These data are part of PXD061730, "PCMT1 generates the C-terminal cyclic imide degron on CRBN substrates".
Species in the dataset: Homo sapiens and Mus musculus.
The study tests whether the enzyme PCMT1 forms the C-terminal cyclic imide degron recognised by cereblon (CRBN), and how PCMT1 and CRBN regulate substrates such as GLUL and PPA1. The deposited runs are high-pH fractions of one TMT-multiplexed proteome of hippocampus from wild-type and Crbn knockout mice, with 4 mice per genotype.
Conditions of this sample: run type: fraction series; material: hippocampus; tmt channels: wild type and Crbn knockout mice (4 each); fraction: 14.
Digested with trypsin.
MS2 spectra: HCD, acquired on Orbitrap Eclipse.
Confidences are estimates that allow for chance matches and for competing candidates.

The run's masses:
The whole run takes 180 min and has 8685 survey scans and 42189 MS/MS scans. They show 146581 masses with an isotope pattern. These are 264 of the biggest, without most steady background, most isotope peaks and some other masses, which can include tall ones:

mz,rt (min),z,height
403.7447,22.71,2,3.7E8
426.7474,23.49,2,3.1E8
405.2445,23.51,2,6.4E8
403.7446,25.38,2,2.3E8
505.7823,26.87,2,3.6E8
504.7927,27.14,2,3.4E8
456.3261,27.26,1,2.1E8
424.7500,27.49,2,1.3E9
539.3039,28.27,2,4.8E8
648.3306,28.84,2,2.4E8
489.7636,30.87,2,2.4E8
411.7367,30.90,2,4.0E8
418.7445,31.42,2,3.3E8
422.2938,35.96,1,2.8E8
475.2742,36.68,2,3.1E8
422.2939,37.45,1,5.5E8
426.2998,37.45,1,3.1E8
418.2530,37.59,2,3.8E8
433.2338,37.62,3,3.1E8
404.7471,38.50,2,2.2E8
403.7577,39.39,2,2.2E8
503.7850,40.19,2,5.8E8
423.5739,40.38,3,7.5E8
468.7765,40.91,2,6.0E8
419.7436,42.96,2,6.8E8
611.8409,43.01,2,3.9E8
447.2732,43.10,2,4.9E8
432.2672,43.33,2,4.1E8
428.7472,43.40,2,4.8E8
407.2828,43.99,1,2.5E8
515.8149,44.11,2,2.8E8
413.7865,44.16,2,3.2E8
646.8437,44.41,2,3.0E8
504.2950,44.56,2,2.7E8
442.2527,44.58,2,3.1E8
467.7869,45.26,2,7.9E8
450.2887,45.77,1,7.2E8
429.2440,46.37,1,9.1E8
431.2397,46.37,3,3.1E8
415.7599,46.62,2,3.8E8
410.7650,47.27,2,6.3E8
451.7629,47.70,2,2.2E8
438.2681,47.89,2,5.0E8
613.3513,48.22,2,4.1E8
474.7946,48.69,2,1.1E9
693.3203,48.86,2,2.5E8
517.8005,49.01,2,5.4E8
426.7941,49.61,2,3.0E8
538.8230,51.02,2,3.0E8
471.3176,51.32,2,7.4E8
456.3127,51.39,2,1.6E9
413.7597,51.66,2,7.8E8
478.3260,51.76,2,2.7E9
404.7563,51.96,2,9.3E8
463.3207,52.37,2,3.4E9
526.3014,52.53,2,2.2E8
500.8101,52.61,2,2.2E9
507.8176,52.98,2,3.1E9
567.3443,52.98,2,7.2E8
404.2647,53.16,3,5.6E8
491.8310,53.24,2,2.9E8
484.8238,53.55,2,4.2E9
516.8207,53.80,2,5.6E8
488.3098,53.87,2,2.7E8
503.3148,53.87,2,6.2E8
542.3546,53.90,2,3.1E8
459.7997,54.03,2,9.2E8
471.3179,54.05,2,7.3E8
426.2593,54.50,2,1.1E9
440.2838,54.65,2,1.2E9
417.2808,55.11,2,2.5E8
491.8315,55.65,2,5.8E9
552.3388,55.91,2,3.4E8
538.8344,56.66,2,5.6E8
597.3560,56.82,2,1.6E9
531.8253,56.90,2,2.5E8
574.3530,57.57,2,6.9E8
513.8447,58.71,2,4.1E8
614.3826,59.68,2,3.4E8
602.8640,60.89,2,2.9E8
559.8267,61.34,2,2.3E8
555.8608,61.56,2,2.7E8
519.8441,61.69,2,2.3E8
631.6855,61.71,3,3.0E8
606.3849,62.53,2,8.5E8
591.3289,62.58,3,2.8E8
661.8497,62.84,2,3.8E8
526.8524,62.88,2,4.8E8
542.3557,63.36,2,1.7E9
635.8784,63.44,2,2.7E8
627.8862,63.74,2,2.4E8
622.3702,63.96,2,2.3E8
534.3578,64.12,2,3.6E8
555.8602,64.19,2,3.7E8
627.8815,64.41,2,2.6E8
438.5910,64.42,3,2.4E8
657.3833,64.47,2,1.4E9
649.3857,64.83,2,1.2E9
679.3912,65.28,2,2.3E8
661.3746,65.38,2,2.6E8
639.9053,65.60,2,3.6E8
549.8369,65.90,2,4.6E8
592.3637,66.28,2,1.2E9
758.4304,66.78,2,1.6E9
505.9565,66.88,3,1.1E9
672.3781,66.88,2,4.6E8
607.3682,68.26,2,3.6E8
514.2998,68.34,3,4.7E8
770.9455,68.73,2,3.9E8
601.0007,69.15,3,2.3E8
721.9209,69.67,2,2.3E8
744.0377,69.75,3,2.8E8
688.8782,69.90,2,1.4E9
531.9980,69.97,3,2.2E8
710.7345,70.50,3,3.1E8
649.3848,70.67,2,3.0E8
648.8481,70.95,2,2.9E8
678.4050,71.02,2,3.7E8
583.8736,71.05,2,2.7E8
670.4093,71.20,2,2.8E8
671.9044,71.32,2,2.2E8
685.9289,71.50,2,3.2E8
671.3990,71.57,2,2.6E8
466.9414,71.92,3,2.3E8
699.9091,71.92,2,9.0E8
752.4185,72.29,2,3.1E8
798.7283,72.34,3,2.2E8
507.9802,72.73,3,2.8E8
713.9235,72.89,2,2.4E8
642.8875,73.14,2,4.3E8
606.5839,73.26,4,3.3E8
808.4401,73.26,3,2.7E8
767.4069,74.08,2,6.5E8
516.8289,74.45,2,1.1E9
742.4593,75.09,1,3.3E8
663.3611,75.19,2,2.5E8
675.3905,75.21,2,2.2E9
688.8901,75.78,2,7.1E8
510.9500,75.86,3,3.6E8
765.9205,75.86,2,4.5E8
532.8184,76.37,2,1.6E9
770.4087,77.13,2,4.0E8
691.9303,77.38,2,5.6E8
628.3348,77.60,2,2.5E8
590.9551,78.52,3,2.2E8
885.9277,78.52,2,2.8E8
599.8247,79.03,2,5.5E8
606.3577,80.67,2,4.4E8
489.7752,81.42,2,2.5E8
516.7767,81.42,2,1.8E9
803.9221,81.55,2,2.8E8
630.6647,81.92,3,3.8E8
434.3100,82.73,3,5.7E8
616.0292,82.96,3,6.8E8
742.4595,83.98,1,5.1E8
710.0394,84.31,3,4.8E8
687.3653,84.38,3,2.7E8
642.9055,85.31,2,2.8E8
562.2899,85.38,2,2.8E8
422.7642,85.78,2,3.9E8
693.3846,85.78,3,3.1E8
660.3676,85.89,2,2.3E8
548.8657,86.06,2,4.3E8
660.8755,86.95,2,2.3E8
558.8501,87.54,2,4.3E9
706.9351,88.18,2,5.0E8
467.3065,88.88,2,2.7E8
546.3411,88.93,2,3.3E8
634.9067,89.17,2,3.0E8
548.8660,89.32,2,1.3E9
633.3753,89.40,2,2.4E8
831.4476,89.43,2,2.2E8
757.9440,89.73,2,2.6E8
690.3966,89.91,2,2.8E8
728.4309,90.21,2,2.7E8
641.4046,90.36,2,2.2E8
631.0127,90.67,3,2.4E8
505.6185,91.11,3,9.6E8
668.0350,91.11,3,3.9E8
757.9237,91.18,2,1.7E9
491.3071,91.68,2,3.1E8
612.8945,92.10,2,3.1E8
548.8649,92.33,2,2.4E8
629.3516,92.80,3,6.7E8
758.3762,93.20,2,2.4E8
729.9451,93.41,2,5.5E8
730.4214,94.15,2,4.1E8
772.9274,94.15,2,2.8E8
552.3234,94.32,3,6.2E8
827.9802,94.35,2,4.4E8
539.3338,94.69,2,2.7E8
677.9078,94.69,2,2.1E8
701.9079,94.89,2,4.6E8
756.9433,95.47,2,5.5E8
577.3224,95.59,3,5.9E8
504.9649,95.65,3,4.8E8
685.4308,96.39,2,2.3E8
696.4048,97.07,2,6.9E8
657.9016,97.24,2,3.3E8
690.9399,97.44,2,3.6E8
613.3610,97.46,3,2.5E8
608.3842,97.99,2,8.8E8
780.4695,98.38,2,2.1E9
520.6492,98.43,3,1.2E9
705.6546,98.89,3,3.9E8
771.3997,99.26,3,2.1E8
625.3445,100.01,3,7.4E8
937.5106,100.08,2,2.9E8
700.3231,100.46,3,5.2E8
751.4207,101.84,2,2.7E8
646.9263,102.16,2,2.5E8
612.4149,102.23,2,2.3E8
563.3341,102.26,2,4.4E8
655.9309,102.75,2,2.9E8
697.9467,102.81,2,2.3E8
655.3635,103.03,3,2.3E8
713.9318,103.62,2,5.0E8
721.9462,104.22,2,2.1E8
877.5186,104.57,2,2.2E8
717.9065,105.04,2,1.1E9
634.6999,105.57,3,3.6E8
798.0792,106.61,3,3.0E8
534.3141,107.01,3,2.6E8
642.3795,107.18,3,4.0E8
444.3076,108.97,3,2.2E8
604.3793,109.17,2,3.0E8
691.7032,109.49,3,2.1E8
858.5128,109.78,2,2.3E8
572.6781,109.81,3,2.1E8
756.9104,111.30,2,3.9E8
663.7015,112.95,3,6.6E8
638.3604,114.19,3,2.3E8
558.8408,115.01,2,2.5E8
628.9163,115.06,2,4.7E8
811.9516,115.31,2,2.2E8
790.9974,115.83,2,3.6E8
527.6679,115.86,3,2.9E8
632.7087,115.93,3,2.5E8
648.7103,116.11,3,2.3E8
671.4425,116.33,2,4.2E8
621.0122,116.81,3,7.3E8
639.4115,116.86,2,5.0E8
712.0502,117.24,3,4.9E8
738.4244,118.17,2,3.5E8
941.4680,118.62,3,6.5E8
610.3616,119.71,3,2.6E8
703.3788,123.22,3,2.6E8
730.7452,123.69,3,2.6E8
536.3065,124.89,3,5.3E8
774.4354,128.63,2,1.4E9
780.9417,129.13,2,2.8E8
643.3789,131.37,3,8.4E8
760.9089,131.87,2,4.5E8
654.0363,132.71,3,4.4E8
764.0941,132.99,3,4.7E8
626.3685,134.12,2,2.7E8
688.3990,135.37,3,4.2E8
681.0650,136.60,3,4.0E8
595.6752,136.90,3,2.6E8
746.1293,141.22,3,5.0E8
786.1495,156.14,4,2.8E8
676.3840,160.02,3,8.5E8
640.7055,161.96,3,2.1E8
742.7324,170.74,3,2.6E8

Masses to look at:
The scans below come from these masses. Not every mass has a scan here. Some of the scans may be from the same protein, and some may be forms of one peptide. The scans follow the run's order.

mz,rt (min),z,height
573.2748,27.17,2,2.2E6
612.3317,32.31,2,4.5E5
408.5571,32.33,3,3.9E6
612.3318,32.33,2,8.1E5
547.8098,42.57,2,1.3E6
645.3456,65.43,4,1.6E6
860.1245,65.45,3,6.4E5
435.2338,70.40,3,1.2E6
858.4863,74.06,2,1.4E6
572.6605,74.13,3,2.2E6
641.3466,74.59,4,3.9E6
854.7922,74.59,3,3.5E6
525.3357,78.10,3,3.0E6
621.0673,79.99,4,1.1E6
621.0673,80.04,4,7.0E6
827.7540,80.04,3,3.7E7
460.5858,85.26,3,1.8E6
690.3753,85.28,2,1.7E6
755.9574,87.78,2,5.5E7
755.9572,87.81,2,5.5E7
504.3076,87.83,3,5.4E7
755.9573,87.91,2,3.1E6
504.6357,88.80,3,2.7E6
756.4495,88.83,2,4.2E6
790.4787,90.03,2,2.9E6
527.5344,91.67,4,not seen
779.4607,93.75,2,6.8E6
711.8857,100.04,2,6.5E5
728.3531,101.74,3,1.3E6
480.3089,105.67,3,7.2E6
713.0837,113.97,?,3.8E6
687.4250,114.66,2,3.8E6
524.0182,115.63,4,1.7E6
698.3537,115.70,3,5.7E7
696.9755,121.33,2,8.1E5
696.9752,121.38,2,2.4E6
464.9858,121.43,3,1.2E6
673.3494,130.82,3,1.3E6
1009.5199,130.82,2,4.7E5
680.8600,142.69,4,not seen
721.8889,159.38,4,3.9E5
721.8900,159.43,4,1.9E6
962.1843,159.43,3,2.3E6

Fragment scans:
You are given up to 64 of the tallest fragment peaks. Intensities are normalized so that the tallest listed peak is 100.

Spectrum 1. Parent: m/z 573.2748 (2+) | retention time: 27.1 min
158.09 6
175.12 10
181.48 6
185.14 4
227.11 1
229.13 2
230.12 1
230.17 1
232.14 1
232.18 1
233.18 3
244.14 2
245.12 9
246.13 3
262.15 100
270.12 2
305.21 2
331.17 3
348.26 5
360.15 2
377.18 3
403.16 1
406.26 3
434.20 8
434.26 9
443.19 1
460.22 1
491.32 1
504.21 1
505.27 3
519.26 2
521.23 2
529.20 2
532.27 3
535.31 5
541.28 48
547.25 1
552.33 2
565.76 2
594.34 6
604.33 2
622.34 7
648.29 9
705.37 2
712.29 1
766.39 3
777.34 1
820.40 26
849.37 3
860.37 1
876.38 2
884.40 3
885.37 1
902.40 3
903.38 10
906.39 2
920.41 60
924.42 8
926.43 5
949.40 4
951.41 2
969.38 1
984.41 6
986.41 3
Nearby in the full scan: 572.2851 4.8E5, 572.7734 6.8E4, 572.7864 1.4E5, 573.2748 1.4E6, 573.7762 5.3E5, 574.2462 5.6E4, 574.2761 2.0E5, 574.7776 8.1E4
Rank 1: (+304.21)-ETSM(+15.99)DSR
Confidence in the match: 0.99
Interpreted peaks: y2 at 262.15, p-CH4SO^2 at 541.28, b5-CH4SO at 820.40, y1 at 175.12, b1 at 434.26, y6-CH4SO at 648.29, y2-NH3 at 245.12, b3 at 622.34, y1-NH3 at 158.09, a3 at 594.34, b2 at 535.31, b5 at 884.40, y3 at 377.18, a1 at 406.26, b4-CH4SO at 705.37, y2-H2O at 244.14, b3-H2O at 604.33, y3-NH3 at 360.15, cleaved tag at 305.21, y5-CH4SO at 547.25, y6 at 712.29, y4-CH4SO at 460.22

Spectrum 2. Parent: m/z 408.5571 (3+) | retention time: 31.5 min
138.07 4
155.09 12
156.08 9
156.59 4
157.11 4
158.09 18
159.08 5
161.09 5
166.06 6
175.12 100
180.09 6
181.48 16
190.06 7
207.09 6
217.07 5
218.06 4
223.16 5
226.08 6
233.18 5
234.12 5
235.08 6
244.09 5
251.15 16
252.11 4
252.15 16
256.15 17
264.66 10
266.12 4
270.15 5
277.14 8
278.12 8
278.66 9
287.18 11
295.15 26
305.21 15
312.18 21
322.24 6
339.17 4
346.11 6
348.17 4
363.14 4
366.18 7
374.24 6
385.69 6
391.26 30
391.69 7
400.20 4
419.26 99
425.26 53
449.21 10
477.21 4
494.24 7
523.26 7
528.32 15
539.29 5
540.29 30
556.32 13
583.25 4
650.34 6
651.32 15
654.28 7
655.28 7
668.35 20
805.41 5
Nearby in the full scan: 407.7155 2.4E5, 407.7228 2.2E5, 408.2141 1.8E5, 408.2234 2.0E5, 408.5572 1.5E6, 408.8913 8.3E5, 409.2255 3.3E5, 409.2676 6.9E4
Rank 1: (+304.21)-NHQDLHR
Confidence in the match: 0.99
Interpreted peaks: y1 at 175.12, b1 at 419.26, y3 at 425.26, a1 at 391.26, y4 at 540.29, y2-NH3 at 295.15, y2 at 312.18, y5 at 668.35, y1-NH3 at 158.09, int LH at 251.15, cleaved tag at 305.21, y5-NH3 at 651.32, a2 at 528.32, b2 at 556.32, b2^2 at 278.66, int HQDL at 494.24, b4-NH3^2 at 391.69, y4-NH3 at 523.26, int DLH at 366.18, y5-H2O at 650.34, b2-NH3 at 539.29, int QD at 244.09, int LH-CO at 223.16, b2-NH3^2 at 270.15, y6 at 805.41, b4^2 at 400.20, y2^2 at 156.59, int HQ at 266.12, y1-H2O at 157.11

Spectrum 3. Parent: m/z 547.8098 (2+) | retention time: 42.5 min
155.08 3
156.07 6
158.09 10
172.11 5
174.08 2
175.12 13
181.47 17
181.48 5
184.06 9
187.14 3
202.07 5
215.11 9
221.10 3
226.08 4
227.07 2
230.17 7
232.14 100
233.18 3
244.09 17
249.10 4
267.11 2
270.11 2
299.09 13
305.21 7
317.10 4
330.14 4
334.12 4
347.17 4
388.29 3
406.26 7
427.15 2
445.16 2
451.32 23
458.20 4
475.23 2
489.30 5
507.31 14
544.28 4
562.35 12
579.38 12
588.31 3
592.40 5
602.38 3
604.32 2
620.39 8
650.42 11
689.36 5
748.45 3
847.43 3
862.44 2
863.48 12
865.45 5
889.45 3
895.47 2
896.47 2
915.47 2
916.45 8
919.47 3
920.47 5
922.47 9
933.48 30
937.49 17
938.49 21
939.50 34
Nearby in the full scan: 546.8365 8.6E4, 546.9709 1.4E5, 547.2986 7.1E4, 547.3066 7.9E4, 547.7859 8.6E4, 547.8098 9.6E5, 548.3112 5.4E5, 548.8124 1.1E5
Rank 1: (+304.21)-TTIQDGR
Confidence in the match: 0.95
Interpreted peaks: y2 at 232.14, b2 at 507.31, y1 at 175.12, b5 at 863.48, y1-NH3 at 158.09, y2-NH3 at 215.11, b3 at 620.39, cleaved tag at 305.21, b1 at 406.26, b2-H2O at 489.30, a3 at 592.40, y6 at 689.36, y3-NH3 at 330.14, y4-NH3 at 458.20, y3 at 347.17, y5 at 588.31, b3-H2O at 602.38, b4 at 748.45, y4 at 475.23

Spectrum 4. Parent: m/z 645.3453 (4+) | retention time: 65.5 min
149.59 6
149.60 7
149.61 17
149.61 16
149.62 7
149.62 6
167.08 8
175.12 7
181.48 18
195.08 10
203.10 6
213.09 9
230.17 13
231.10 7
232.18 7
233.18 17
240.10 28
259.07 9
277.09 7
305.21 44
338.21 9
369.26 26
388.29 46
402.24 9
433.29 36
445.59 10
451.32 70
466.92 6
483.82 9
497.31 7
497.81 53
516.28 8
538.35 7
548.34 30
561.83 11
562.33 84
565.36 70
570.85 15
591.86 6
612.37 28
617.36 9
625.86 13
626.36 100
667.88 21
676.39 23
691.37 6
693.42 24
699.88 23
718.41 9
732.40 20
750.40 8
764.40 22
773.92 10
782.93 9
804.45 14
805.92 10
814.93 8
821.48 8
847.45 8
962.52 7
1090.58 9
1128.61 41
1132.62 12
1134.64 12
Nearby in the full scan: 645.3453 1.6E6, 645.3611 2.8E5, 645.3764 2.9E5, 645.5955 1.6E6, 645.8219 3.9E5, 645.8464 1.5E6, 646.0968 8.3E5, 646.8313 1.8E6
Rank 1: (+304.21)-K(+304.21)QEEQM(+15.99)ETEQQNK(+304.21)
Confidence in the match: 0.99
Interpreted peaks: b5^2 at 626.36, b4^2 at 562.33, y2 at 565.36, y1 at 451.32, b3^2 at 497.81, cleaved tag at 305.21, b2^2 at 433.29, y2-NH3 at 548.34, b1^2 at 369.26, y3 at 693.42, b6^2 at 699.88, y3-NH3 at 676.39, b7^2 at 764.40, y4-NH3 at 804.45, b8-H2O^2 at 805.92, int ET-H2O at 213.09, b5-H2O^2 at 617.36, int M(+15.99)E-H2O at 259.07, b8^2 at 814.93, y4 at 821.48, int M(+15.99)E at 277.09, int ET at 231.10, int ET-CO at 203.10, b6-NH3^2 at 691.37

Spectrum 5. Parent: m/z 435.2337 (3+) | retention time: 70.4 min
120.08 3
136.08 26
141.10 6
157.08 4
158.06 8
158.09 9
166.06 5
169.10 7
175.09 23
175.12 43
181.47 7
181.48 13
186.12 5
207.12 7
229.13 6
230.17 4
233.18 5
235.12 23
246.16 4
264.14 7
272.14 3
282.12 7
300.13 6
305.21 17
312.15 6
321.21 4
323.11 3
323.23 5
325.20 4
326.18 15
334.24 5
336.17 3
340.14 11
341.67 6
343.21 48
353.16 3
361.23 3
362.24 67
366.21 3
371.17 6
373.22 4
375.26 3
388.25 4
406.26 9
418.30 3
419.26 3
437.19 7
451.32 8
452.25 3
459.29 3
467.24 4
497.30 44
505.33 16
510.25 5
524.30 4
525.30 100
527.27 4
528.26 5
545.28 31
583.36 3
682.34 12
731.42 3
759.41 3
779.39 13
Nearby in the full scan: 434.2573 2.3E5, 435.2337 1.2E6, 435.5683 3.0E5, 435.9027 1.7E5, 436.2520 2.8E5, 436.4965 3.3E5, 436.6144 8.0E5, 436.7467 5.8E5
Rank 1: (+304.21)-GYPHW(+15.99)PAR
Confidence in the match: 0.90
Interpreted peaks: b2 at 525.30, b1 at 362.24, y3 at 343.21, a2 at 497.30, y1 at 175.12, y4 at 545.28, Y immonium at 136.08, int PH at 235.12, cleaved tag at 305.21, y3-NH3 at 326.18, y6 at 779.39, y5 at 682.34, int HW(+15.99) at 340.14, y1-NH3 at 158.09, int PH-CO at 207.12, int PA at 169.10, int PHW(+15.99) at 437.19, int W(+15.99)PA at 371.17, y2-NH3 at 229.13, int HW(+15.99)-CO at 312.15, int W(+15.99)P at 300.13, int PA-CO at 141.10, y5^2 at 341.67, a1 at 334.24, y4-NH3 at 528.26, y3-H2O at 325.20, y2 at 246.16, y4-H2O at 527.27, b4 at 759.41, a4 at 731.42, int W(+15.99)P-CO at 272.14

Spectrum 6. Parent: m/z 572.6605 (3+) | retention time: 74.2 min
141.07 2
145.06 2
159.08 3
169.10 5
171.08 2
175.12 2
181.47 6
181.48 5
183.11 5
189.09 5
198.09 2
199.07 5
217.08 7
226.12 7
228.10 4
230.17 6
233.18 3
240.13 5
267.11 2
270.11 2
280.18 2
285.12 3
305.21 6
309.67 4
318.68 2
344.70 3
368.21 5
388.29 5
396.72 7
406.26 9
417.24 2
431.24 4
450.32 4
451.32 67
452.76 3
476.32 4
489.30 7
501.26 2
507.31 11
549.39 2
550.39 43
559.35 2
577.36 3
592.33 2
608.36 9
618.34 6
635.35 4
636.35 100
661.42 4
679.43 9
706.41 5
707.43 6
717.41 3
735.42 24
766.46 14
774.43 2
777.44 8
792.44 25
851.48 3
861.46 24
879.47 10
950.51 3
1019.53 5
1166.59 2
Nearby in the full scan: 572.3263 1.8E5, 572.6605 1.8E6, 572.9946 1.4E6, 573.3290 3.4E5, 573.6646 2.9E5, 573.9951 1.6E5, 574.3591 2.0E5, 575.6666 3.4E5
Rank 1: (+304.21)-TTEVGSASEVK(+304.21)
Confidence in the match: 0.99
Interpreted peaks: b3 at 636.35, y1 at 451.32, y2 at 550.39, b5 at 792.44, b6-H2O at 861.46, b4 at 735.42, y4 at 766.46, b2 at 507.31, b6 at 879.47, y3 at 679.43, b1 at 406.26, a3 at 608.36, int SE at 217.08, b2-H2O at 489.30, b3-H2O at 618.34, cleaved tag at 305.21, a4 at 707.43, int SE-H2O at 199.07, b8-H2O at 1019.53, int SE-CO at 189.09, y3-H2O at 661.42, a6 at 851.48, b7 at 950.51, b4-H2O at 717.41, int SA at 159.08, int GS at 145.06, b5-H2O at 774.43, b9 at 1166.59, int SA-H2O at 141.07

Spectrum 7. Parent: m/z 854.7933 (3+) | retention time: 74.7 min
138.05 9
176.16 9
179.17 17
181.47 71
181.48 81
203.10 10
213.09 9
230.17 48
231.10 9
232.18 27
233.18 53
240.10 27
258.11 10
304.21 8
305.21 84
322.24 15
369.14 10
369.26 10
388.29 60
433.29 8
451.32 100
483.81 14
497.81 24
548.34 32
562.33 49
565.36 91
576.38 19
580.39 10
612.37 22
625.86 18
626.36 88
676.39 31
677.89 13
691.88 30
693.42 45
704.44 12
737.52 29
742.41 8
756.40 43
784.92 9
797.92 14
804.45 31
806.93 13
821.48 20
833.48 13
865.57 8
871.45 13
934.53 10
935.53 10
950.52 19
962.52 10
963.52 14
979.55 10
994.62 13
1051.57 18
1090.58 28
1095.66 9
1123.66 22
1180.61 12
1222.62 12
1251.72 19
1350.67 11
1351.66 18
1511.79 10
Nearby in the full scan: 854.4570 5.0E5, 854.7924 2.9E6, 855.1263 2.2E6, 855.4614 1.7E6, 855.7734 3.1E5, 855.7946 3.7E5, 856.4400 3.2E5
Compared with scan 4, the neutral mass is about 15.99 Da lighter. The peaks in common include that scan's b2^2, b3^2, b4^2, b5^2, y1, y2, y3 and y4. Shifted by that mass, divided by the ion's charge: that scan's b6^2 to 691.88, b7^2 to 756.40, b8^2 to 806.93.
Rank 1: (+304.21)-K(+304.21)QEEQMETEQQNK(+304.21)
Confidence in the match: 0.99
Interpreted peaks: y1 at 451.32, y2 at 565.36, b5^2 at 626.36, cleaved tag at 305.21, b4^2 at 562.33, y3 at 693.42, b7^2 at 756.40, y2-NH3 at 548.34, y3-NH3 at 676.39, y4-NH3 at 804.45, b6^2 at 691.88, b1 at 737.52, int QE-H2O at 240.10, b3^2 at 497.81, b4 at 1123.66, y4 at 821.48, y5 at 950.52, b5 at 1251.72, y6 at 1051.57, b8-H2O^2 at 797.92, b8^2 at 806.93, b3 at 994.62, b9^2 at 871.45, y7 at 1180.61, b7 at 1511.79, b1^2 at 369.26, int QE at 258.11, int ET-CO at 203.10, int ET-H2O at 213.09, a4 at 1095.66, int ET at 231.10, b2^2 at 433.29, b2 at 865.57

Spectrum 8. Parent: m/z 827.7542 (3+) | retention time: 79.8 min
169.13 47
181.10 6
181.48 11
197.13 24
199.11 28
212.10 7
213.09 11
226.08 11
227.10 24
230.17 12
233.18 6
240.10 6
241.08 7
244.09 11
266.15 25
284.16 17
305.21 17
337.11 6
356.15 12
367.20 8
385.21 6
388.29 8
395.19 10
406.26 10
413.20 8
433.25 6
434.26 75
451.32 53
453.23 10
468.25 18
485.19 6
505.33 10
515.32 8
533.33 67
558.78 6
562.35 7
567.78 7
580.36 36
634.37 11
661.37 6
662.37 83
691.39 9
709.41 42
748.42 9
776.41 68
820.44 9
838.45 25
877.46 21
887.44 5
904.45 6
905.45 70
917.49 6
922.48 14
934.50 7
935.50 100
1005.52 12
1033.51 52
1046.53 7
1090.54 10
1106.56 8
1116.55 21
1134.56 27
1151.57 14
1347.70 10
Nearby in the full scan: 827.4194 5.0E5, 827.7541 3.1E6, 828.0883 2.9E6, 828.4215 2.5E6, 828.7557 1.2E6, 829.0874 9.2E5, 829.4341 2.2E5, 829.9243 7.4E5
Rank 1: (+304.21)-EVENEQTPVSEPEEEK(+304.21)
Confidence in the match: 0.99
Interpreted peaks: y5 at 935.50, b3 at 662.37, b1 at 434.26, b5 at 905.45, b4 at 776.41, b2 at 533.33, y1 at 451.32, b6 at 1033.51, int PV-CO at 169.13, y3 at 709.41, y2 at 580.36, int TP at 199.11, b7 at 1134.56, y4 at 838.45, int PVS-H2O at 266.15, int EP at 227.10, int PV at 197.13, b7-H2O at 1116.55, a5 at 877.46, y5^2 at 468.25, int PVS at 284.16, cleaved tag at 305.21, y7 at 1151.57, a6 at 1005.52, int EPE at 356.15, a3 at 634.37, int EN at 244.09, int EN-H2O at 226.08, a1 at 406.26, a2 at 505.33, y9 at 1347.70, a4 at 748.42, y3-H2O at 691.39, y4-H2O at 820.44, int PVSE at 413.20, a7 at 1106.56, b2-H2O at 515.32, y7-NH3^2 at 567.78, y6-H2O at 1046.53, y2-H2O at 562.35, int EPEE at 485.19, y5-H2O at 917.49, int TPVS at 385.21, int TP-H2O at 181.10, b5-H2O at 887.44

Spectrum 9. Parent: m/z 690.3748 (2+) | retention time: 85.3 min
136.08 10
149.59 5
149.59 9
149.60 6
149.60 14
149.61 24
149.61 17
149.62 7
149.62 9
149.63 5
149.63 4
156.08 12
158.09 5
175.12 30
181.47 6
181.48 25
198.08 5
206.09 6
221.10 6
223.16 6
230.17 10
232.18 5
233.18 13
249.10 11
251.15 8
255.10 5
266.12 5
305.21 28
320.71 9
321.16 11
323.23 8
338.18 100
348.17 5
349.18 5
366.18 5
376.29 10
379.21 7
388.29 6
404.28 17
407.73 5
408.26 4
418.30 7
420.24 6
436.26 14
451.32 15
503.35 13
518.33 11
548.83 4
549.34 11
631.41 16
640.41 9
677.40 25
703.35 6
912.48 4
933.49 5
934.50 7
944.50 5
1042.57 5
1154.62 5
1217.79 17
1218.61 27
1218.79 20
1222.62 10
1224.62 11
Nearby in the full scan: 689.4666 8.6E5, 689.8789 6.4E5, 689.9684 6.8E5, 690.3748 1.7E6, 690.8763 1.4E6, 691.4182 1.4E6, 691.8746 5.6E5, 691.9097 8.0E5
Rank 1: (+304.21)-MLQHIDYR
Confidence in the match: 0.99
Interpreted peaks: y2 at 338.18, y1 at 175.12, cleaved tag at 305.21, b3 at 677.40, b1 at 436.26, b2 at 549.34, y2-NH3 at 321.16, Y immonium at 136.08, int LQH at 379.21, y5 at 703.35, y7 at 944.50, int HID at 366.18, y1-NH3 at 158.09, b6 at 1042.57, b4^2 at 407.73, a1 at 408.26

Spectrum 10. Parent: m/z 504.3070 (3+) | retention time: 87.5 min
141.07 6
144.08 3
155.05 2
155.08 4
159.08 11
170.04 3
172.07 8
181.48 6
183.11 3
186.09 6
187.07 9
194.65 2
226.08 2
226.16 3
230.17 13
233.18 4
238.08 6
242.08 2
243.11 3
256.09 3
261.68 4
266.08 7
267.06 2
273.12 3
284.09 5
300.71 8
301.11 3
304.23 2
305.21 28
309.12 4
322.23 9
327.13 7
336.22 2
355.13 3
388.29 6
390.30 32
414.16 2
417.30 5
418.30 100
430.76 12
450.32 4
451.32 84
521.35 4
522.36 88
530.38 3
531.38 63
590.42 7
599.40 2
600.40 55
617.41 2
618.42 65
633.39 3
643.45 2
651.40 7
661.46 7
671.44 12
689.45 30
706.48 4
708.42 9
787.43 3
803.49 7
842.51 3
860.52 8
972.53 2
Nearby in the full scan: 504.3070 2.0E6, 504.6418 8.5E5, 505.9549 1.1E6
Rank 1: (+304.21)-ILSANGEAK(+304.21)
Confidence in the match: 0.99
Interpreted peaks: b1 at 418.30, y2 at 522.36, y1 at 451.32, b3 at 618.42, b2 at 531.38, b3-H2O at 600.40, a1 at 390.30, b4 at 689.45, cleaved tag at 305.21, b4-H2O at 671.44, int SA at 159.08, int GE at 187.07, y4 at 708.42, int NG at 172.07, b6 at 860.52, b5 at 803.49, y3 at 651.40, a3 at 590.42, a4 at 661.46, int SA-H2O at 141.07, int AN at 186.09, y2^2 at 261.68, y3-H2O at 633.39, int NG-CO at 144.08, int ANG at 243.11, int SAN at 273.12, int NGE at 301.11, b6-H2O at 842.51, y1^2 at 226.16, b7-NH3 at 972.53

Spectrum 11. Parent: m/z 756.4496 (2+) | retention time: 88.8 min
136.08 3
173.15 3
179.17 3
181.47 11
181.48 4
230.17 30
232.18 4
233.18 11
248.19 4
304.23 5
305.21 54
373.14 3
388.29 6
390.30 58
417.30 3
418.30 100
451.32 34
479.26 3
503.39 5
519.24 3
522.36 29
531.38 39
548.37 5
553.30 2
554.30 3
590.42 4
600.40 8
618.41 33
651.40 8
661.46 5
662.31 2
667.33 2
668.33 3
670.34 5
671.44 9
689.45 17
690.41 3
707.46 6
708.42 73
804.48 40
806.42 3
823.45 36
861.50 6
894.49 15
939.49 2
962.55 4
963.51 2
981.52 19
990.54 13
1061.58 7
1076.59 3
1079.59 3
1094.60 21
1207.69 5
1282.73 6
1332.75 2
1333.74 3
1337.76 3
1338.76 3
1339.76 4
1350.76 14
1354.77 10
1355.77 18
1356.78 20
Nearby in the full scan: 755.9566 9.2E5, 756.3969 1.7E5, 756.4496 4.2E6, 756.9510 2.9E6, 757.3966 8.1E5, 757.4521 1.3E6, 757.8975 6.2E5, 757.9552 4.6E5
Compared with scan 10, the neutral mass is about 0.99 Da heavier. Shared peaks include scan 10's b1, b2, b3, b4, y1, y2, y3 and y4. Shifted by that mass: that scan's b5 to 804.48, b6 to 861.50.
Rank 1: (+304.21)-ILSAN(+0.98)GEAK(+304.21)
Confidence in the match: 0.99
Interpreted peaks: b1 at 418.30, y4 at 708.42, a1 at 390.30, cleaved tag at 305.21, b5 at 804.48, b2 at 531.38, y5 at 823.45, y1 at 451.32, b3 at 618.41, y2 at 522.36, y8 at 1094.60, y7 at 981.52, b4 at 689.45, y6 at 894.49, b7 at 990.54, b4-H2O at 671.44, b3-H2O at 600.40, y3 at 651.40, b8 at 1061.58, b6 at 861.50, a2 at 503.39, a4 at 661.46, a3 at 590.42, a7 at 962.55, y5-NH3 at 806.42, y4-H2O at 690.41, y8-H2O at 1076.59, int AN(+0.98)GE at 373.14, y7-H2O at 963.51

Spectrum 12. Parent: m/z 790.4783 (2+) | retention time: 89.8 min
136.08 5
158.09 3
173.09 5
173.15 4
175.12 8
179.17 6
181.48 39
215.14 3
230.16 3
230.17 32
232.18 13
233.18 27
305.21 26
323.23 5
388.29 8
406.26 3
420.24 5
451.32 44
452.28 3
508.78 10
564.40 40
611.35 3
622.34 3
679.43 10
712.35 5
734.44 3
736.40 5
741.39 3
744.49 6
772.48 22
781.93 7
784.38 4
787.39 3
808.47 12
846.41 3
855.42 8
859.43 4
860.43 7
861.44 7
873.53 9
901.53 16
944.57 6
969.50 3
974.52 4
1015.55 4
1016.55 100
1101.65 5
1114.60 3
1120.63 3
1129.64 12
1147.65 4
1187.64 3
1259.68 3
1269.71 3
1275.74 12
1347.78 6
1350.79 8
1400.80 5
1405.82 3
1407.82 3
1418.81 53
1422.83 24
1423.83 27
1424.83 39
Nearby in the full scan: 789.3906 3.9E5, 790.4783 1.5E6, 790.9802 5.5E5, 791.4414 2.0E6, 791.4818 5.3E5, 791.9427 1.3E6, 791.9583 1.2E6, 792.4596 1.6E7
Rank 1: no peptide assigned

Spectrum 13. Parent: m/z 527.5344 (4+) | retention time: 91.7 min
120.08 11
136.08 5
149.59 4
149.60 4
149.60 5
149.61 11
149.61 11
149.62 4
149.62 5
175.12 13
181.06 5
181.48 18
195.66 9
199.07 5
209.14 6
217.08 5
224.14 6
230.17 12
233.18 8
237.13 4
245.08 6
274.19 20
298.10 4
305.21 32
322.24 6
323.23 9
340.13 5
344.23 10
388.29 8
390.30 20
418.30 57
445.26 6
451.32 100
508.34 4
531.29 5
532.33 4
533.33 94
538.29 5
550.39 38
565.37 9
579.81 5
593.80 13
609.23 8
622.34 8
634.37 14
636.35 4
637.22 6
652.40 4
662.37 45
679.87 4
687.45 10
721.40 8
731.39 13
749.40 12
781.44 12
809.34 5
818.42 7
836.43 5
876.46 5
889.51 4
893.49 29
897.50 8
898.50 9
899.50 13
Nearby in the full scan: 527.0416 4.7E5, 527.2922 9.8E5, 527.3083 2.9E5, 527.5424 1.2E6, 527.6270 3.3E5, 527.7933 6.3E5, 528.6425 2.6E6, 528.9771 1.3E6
Rank 1: (+304.21)-IDESSLT(-18.01)GESDHVK(+304.21)
Confidence in the match: 0.85
Interpreted peaks: y1 at 451.32, b2 at 533.33, b1 at 418.30, b3 at 662.37, y2 at 550.39, cleaved tag at 305.21, a1 at 390.30, a3 at 634.37, b4-H2O at 731.39, b4 at 749.40, y3^2 at 344.23, y3 at 687.45, a4 at 721.40, b5-H2O at 818.42, int DE at 245.08, y5^2 at 445.26, int HV-CO at 209.14, int SDH at 340.13, b5 at 836.43, int ES-H2O at 199.07, y7^2 at 538.29, int ES at 217.08, y8^2 at 579.81, y10^2 at 679.87, int HV at 237.13, y5 at 889.51, y9^2 at 636.35

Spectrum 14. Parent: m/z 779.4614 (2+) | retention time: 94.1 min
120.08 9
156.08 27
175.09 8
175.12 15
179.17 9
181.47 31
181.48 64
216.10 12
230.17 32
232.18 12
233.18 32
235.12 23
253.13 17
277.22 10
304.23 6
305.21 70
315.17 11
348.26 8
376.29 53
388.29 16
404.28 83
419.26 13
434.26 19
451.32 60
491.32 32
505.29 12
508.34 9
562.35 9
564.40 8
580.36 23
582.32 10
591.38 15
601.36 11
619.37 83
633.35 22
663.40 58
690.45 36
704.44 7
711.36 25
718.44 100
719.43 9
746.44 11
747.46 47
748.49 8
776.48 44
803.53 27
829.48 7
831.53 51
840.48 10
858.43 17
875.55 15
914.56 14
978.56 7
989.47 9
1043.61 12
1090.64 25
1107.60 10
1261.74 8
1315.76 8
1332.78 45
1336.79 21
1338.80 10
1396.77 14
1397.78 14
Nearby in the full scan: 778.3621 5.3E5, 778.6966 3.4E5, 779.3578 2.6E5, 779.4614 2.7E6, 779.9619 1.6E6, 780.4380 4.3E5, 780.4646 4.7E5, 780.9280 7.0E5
Rank 1: (+304.21)-VSQVIM(+15.99)EK(+304.21)
Confidence in the match: 0.99
Interpreted peaks: b4 at 718.44, b3 at 619.37, b1 at 404.28, cleaved tag at 305.21, y1 at 451.32, y3-CH4SO at 663.40, a1 at 376.29, b5 at 831.53, p-CH4SO^2 at 747.46, y4-CH4SO at 776.48, a4 at 690.45, b2 at 491.32, a5 at 803.53, y7-CH4SO at 1090.64, y2 at 580.36, a3 at 591.38, y5-CH4SO at 875.55, b6-CH4SO at 914.56, b7-CH4SO at 1043.61, int SQV at 315.17, b3-H2O at 601.36, y4 at 840.48, b7 at 1107.60, y2-H2O at 562.35, b6 at 978.56

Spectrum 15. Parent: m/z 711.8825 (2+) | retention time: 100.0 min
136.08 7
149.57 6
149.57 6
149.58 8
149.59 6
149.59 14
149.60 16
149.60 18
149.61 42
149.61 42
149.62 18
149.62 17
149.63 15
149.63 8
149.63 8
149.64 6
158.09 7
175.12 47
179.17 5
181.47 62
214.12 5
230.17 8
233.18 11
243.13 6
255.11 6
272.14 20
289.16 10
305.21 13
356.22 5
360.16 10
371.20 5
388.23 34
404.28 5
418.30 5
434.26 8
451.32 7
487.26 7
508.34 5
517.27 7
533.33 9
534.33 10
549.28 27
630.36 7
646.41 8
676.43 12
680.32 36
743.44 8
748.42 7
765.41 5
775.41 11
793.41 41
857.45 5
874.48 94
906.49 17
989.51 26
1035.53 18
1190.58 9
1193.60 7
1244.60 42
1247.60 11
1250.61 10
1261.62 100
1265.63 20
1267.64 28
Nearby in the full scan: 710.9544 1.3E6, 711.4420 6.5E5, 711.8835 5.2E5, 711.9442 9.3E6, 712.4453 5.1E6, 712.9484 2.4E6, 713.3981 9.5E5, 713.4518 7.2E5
Rank 1: (+304.21)-EDMLLEVNR
Confidence in the match: 0.99
Interpreted peaks: y7 at 874.48, y1 at 175.12, b4 at 793.41, b3 at 680.32, y3 at 388.23, b2 at 549.28, y8 at 989.51, y2-NH3 at 272.14, b6 at 1035.53, b5 at 906.49, cleaved tag at 305.21, y2 at 289.16, int DML at 360.16, y6 at 743.44, b1 at 434.26, y5 at 630.36, int MLLE at 487.26, y4 at 517.27, y1-NH3 at 158.09, int LLE at 356.22, a4 at 765.41, y3-NH3 at 371.20, y7-NH3 at 857.45

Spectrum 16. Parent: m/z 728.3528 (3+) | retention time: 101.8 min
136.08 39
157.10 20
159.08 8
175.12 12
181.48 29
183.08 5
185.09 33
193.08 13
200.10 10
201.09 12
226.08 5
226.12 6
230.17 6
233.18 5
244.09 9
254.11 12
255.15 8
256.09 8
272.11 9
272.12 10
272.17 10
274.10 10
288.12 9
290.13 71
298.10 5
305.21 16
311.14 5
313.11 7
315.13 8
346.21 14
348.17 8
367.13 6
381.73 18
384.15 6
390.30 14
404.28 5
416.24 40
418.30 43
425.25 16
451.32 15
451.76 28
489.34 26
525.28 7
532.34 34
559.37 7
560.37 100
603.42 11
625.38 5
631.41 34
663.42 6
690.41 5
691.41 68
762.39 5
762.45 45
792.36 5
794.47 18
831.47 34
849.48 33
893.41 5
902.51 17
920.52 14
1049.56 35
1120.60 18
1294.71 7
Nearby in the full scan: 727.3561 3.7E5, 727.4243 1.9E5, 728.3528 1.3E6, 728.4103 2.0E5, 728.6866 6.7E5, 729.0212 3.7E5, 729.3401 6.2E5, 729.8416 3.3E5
Rank 1: (+304.21)-IAAMASAEAQDSAVSGEPSS
Confidence in the match: 0.99
Interpreted peaks: b3 at 560.37, y3 at 290.13, b4 at 691.41, b5 at 762.45, b1 at 418.30, b8 at 1049.56, b6-H2O at 831.47, b6 at 849.48, int PS at 185.09, b2 at 489.34, int PS-CO at 157.10, b9 at 1120.60, b7-H2O at 902.51, cleaved tag at 305.21, b7 at 920.52, a1 at 390.30, y2 at 193.08, int AE at 201.09, int DSA at 274.10, y3-H2O at 272.12, int AQ at 200.10, int SAE at 288.12, int QD at 244.09, int AQD at 315.13, int DSA-H2O at 256.09, int AS at 159.08, a4 at 663.42, int AE-H2O at 183.08

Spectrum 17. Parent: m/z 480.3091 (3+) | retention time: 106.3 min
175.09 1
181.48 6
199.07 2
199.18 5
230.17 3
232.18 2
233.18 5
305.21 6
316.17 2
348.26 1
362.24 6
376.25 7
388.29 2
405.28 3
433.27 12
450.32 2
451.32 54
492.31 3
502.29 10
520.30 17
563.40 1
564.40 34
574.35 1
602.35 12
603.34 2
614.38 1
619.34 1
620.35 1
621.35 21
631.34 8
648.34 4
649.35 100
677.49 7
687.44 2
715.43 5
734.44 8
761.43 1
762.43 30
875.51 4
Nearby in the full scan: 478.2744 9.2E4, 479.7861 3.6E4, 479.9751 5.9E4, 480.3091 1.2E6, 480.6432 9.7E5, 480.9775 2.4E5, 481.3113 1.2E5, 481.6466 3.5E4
Rank 1: (+304.21)-GASEILLK(+304.21)
Confidence in the match: 0.50
Also possible: (+304.21)-GASEIILK(+304.21) - 0.50
Leucine and isoleucine cannot be told apart here.
Interpreted peaks under the best match: b4 at 649.35, y1 at 451.32, y2 at 564.40, b5 at 762.43, a4 at 621.35, b3 at 520.30, b2 at 433.27, b3-H2O at 502.29, a5 at 734.44, b4-H2O at 631.34, y3 at 677.49, cleaved tag at 305.21, b1 at 362.24, b6 at 875.51, a3 at 492.31, a2 at 405.28

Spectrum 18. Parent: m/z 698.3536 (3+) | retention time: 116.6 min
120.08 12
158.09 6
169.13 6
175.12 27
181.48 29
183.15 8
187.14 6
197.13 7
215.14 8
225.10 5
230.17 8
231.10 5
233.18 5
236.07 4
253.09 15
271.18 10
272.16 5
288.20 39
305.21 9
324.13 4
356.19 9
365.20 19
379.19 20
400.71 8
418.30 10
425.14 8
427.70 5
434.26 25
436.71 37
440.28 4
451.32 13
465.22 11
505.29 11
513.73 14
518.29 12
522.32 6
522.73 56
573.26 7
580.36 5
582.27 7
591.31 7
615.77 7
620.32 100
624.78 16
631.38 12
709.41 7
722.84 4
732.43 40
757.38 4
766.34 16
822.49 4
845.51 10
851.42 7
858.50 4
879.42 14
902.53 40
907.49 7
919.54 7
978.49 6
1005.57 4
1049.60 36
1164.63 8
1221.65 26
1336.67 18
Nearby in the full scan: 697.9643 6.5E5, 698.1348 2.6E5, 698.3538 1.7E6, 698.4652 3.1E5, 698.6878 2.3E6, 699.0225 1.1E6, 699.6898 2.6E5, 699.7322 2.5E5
Rank 1: (+304.21)-EAN(+0.98)HDGDFGITLTELR
Confidence in the match: 0.99
Interpreted peaks: b3 at 620.32, b7^2 at 522.73, y8 at 902.53, y6 at 732.43, y2 at 288.20, b5^2 at 436.71, y9 at 1049.60, y1 at 175.12, y11 at 1221.65, b1 at 434.26, b4^2 at 379.19, y12 at 1336.67, b9^2 at 624.78, int N(+0.98)H at 253.09, b7-H2O^2 at 513.73, y5 at 631.38, y4 at 518.29, F immonium at 120.08, b6^2 at 465.22, b2 at 505.29, y2-NH3 at 271.18, y7 at 845.51, cleaved tag at 305.21, int IT at 215.14, int N(+0.98)HDG at 425.14, y10 at 1164.63, b9-H2O^2 at 615.77, int IT-H2O at 197.13, y1-NH3 at 158.09, int IT-CO at 187.14, int TE at 231.10, b5-H2O^2 at 427.70, int N(+0.98)H-CO at 225.10, int GIT at 272.16, b11-H2O^2 at 722.84, b4 at 757.38, int AN(+0.98)H at 324.13

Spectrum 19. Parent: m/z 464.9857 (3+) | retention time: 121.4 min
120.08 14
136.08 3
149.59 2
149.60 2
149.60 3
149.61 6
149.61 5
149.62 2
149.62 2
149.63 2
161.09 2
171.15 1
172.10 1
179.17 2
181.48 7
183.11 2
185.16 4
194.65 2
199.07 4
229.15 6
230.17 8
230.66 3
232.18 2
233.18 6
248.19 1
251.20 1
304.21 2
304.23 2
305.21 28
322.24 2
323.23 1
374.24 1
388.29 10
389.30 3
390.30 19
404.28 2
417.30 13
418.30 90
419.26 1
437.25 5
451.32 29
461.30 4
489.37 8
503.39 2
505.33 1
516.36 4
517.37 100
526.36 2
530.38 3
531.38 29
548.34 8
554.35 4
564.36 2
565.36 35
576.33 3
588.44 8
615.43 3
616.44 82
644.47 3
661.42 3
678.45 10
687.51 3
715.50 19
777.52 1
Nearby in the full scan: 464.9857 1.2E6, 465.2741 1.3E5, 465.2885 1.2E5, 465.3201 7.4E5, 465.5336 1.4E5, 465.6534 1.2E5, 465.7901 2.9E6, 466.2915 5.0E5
Rank 1: (+304.21)-LVVVLNK(+304.21)
Confidence in the match: 0.98
Interpreted peaks: b2 at 517.37, b1 at 418.30, b3 at 616.44, y2 at 565.36, y1 at 451.32, cleaved tag at 305.21, a1 at 390.30, b4 at 715.50, y3 at 678.45, a2 at 489.37, y2-NH3 at 548.34, a3 at 588.44, a4 at 687.51, y3-NH3 at 661.42, y4 at 777.52

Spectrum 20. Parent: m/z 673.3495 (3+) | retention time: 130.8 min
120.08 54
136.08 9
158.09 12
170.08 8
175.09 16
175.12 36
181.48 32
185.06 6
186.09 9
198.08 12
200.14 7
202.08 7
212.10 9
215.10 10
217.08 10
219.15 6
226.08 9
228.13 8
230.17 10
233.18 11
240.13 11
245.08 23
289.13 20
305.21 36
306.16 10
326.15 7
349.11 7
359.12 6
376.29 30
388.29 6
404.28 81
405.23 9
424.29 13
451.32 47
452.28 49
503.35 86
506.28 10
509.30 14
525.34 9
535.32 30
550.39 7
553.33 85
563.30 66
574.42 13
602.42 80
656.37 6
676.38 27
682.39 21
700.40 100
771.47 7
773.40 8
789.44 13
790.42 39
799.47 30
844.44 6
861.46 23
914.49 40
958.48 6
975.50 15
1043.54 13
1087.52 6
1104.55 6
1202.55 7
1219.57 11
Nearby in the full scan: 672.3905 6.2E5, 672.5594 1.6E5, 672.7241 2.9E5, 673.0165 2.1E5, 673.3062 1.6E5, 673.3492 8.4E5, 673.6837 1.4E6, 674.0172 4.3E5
Rank 1: (+304.21)-FTFVDENANLGTVMR
Confidence in the match: 0.99
Interpreted peaks: b3 at 700.40, b2 at 553.33, y5 at 563.30, F immonium at 120.08, b1 at 452.28, b5 at 914.49, y7 at 790.42, cleaved tag at 305.21, y1 at 175.12, b2-H2O at 535.32, b4 at 799.47, y6 at 676.38, y8 at 861.46, int DE at 245.08, b3-H2O at 682.39, y2-NH3 at 289.13, y9 at 975.50, b6 at 1043.54, a1 at 424.29, y1-NH3 at 158.09, y11 at 1219.57, y2 at 306.16, y4 at 506.28, int VD at 215.10, int DE-CO at 217.08, int NA at 186.09, y3 at 405.23, a2 at 525.34, y7-NH3 at 773.40, int NL at 228.13, y11-NH3 at 1202.55, int NL-CO at 200.14, a4 at 771.47, y9-NH3 at 958.48, y10-NH3 at 1087.52, int DEN at 359.12, y10 at 1104.55, y8-NH3 at 844.44

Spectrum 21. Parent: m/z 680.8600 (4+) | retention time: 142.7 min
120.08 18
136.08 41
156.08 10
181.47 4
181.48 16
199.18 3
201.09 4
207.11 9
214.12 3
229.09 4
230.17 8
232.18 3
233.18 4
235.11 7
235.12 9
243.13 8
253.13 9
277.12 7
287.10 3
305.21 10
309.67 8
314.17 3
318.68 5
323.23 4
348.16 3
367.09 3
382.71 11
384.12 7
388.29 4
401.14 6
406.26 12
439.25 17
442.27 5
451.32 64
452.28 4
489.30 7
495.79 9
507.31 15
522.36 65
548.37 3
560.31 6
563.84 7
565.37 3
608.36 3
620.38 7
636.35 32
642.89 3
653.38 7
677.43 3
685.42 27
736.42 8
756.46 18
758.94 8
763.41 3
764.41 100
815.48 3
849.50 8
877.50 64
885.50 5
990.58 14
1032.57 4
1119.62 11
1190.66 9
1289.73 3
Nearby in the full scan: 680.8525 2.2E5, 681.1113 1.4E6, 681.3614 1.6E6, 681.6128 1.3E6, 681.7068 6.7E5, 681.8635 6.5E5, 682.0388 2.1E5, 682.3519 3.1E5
Rank 1: unidentified

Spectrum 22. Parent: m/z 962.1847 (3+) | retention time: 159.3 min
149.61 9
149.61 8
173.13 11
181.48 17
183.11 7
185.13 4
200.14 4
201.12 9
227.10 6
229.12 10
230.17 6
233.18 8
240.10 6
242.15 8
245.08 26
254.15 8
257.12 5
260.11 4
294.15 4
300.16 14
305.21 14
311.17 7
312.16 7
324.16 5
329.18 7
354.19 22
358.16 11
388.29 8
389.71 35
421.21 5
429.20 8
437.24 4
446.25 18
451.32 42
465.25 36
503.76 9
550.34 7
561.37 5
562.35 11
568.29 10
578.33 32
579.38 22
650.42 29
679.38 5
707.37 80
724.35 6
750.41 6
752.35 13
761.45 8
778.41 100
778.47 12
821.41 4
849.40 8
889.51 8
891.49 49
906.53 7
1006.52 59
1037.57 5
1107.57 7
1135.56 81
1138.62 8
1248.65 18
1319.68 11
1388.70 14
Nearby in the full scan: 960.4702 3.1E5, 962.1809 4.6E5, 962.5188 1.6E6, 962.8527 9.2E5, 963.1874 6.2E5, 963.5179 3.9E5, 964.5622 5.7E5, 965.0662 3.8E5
Rank 1: (+304.21)-C(+57.02)IEALDELASLQVTMQQAQK(+304.21)
Confidence in the match: 0.99
Interpreted peaks: b4 at 778.41, b7 at 1135.56, b3 at 707.37, b6 at 1006.52, b5 at 891.49, y1 at 451.32, b1 at 465.25, b2 at 578.33, y3 at 650.42, int DE at 245.08, y2 at 579.38, b8 at 1248.65, int ALD at 300.16, cleaved tag at 305.21, b10-H2O at 1388.70, y4 at 778.47, int LDE at 358.16, b9 at 1319.68, y2-NH3 at 562.35, int SL-CO at 173.13, int LD at 229.12, int SL at 201.12, y4-NH3 at 761.45, int LQ at 242.15, int EALD at 429.20, y7 at 1138.62, y5-NH3 at 889.51, int SL-H2O at 183.11, a7 at 1107.57, a2 at 550.34, int SLQ-H2O at 311.17, y5 at 906.53, int SLQ at 329.18, a4 at 750.41, y6 at 1037.57, y2-H2O at 561.37, int QQ at 257.12, a3 at 679.38, int MQ at 260.11, int AL at 185.13

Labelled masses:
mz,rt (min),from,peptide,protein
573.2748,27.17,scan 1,(+304.21)-ETSM(+15.99)DSR,Psip1
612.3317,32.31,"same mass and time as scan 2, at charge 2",(+304.21)-NHQDLHR,Fam107b
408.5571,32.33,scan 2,(+304.21)-NHQDLHR,Fam107b
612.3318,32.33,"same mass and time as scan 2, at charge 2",(+304.21)-NHQDLHR,Fam107b
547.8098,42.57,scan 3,(+304.21)-TTIQDGR,Epb41l2 (or a close relative)
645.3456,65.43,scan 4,(+304.21)-K(+304.21)QEEQM(+15.99)ETEQQNK(+304.21),Psip1
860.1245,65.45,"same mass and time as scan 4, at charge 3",(+304.21)-K(+304.21)QEEQM(+15.99)ETEQQNK(+304.21),Psip1
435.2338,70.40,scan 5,(+304.21)-GYPHW(+15.99)PAR,Psip1 (or a close relative)
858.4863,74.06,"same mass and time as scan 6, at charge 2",(+304.21)-TTEVGSASEVK(+304.21),Epb41l2
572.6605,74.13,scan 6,(+304.21)-TTEVGSASEVK(+304.21),Epb41l2
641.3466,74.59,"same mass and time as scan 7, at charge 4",(+304.21)-K(+304.21)QEEQMETEQQNK(+304.21),Psip1
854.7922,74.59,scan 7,(+304.21)-K(+304.21)QEEQMETEQQNK(+304.21),Psip1
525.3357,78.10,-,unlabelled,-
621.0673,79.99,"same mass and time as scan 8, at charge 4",(+304.21)-EVENEQTPVSEPEEEK(+304.21),Epb41l2
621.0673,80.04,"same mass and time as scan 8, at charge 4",(+304.21)-EVENEQTPVSEPEEEK(+304.21),Epb41l2
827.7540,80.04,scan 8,(+304.21)-EVENEQTPVSEPEEEK(+304.21),Epb41l2
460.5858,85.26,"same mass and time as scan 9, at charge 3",(+304.21)-MLQHIDYR,Snrpb (or a close relative)
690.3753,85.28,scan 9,(+304.21)-MLQHIDYR,Snrpb (or a close relative)
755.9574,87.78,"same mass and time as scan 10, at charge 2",(+304.21)-ILSANGEAK(+304.21),Atp2b1
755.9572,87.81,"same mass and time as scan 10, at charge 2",(+304.21)-ILSANGEAK(+304.21),Atp2b1
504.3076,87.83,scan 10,(+304.21)-ILSANGEAK(+304.21),Atp2b1
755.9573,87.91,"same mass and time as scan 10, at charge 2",(+304.21)-ILSANGEAK(+304.21),Atp2b1
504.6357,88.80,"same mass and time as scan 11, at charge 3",(+304.21)-ILSAN(+0.98)GEAK(+304.21),Atp2b1
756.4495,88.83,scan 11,(+304.21)-ILSAN(+0.98)GEAK(+304.21),Atp2b1
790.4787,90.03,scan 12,unlabelled,-
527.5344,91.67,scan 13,(+304.21)-IDESSLT(-18.01)GESDHVK(+304.21),Atp2b1 (or a close relative)
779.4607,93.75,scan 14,(+304.21)-VSQVIM(+15.99)EK(+304.21),Psip1
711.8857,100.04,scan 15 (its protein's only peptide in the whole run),(+304.21)-EDMLLEVNR,Chka (rests on one peptide)
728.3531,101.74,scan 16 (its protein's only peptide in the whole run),(+304.21)-IAAMASAEAQDSAVSGEPSS,Gadd45gip1 (rests on one peptide)
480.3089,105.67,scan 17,(+304.21)-GASEILLK(+304.21) (I or L uncertain),Atp2b1 (or a close relative)
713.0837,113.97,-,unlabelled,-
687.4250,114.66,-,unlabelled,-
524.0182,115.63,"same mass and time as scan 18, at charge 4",(+304.21)-EAN(+0.98)HDGDFGITLTELR,Atp2b1
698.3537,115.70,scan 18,(+304.21)-EAN(+0.98)HDGDFGITLTELR,Atp2b1
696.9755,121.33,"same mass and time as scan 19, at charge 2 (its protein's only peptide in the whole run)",(+304.21)-LVVVLNK(+304.21),Eefsec (rests on one peptide)
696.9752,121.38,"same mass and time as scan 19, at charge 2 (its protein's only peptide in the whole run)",(+304.21)-LVVVLNK(+304.21),Eefsec (rests on one peptide)
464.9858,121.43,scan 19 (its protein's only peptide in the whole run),(+304.21)-LVVVLNK(+304.21),Eefsec (rests on one peptide)
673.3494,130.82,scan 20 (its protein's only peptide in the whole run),(+304.21)-FTFVDENANLGTVMR,Nmnat2 (rests on one peptide)
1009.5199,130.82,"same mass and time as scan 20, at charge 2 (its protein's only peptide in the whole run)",(+304.21)-FTFVDENANLGTVMR,Nmnat2 (rests on one peptide)
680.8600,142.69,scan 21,unlabelled,-
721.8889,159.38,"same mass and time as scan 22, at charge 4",(+304.21)-C(+57.02)IEALDELASLQVTMQQAQK(+304.21),Psip1
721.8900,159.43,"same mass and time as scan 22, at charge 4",(+304.21)-C(+57.02)IEALDELASLQVTMQQAQK(+304.21),Psip1
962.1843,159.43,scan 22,(+304.21)-C(+57.02)IEALDELASLQVTMQQAQK(+304.21),Psip1

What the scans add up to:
- Scans 1, 4, 5, 7, 14 and 22: 5 peptides of PC4 and SFRS1-interacting protein (Psip1, Q99JF8). These scans cover residues 17-24, 315-327, 343-349, 371-390 and 406-413 of its 528 residues. 1 of the peptides could also come from a close relative.
- Scans 3, 6 and 8: 3 peptides of Band 4.1-like protein 2 (Epb41l2, O70318). These scans cover residues 2-12, 29-44 and 571-577 of its 988 residues. 1 of the peptides could also come from a close relative.
- Scans 10, 11, 13, 17 and 18: 4 peptides of Plasma membrane calcium-transporting ATPase 1 (Atp2b1, G5E829). These scans cover residues 20-35, 238-251, 602-609 and 614-622 of its 1220 residues. 2 of the peptides could also come from a close relative.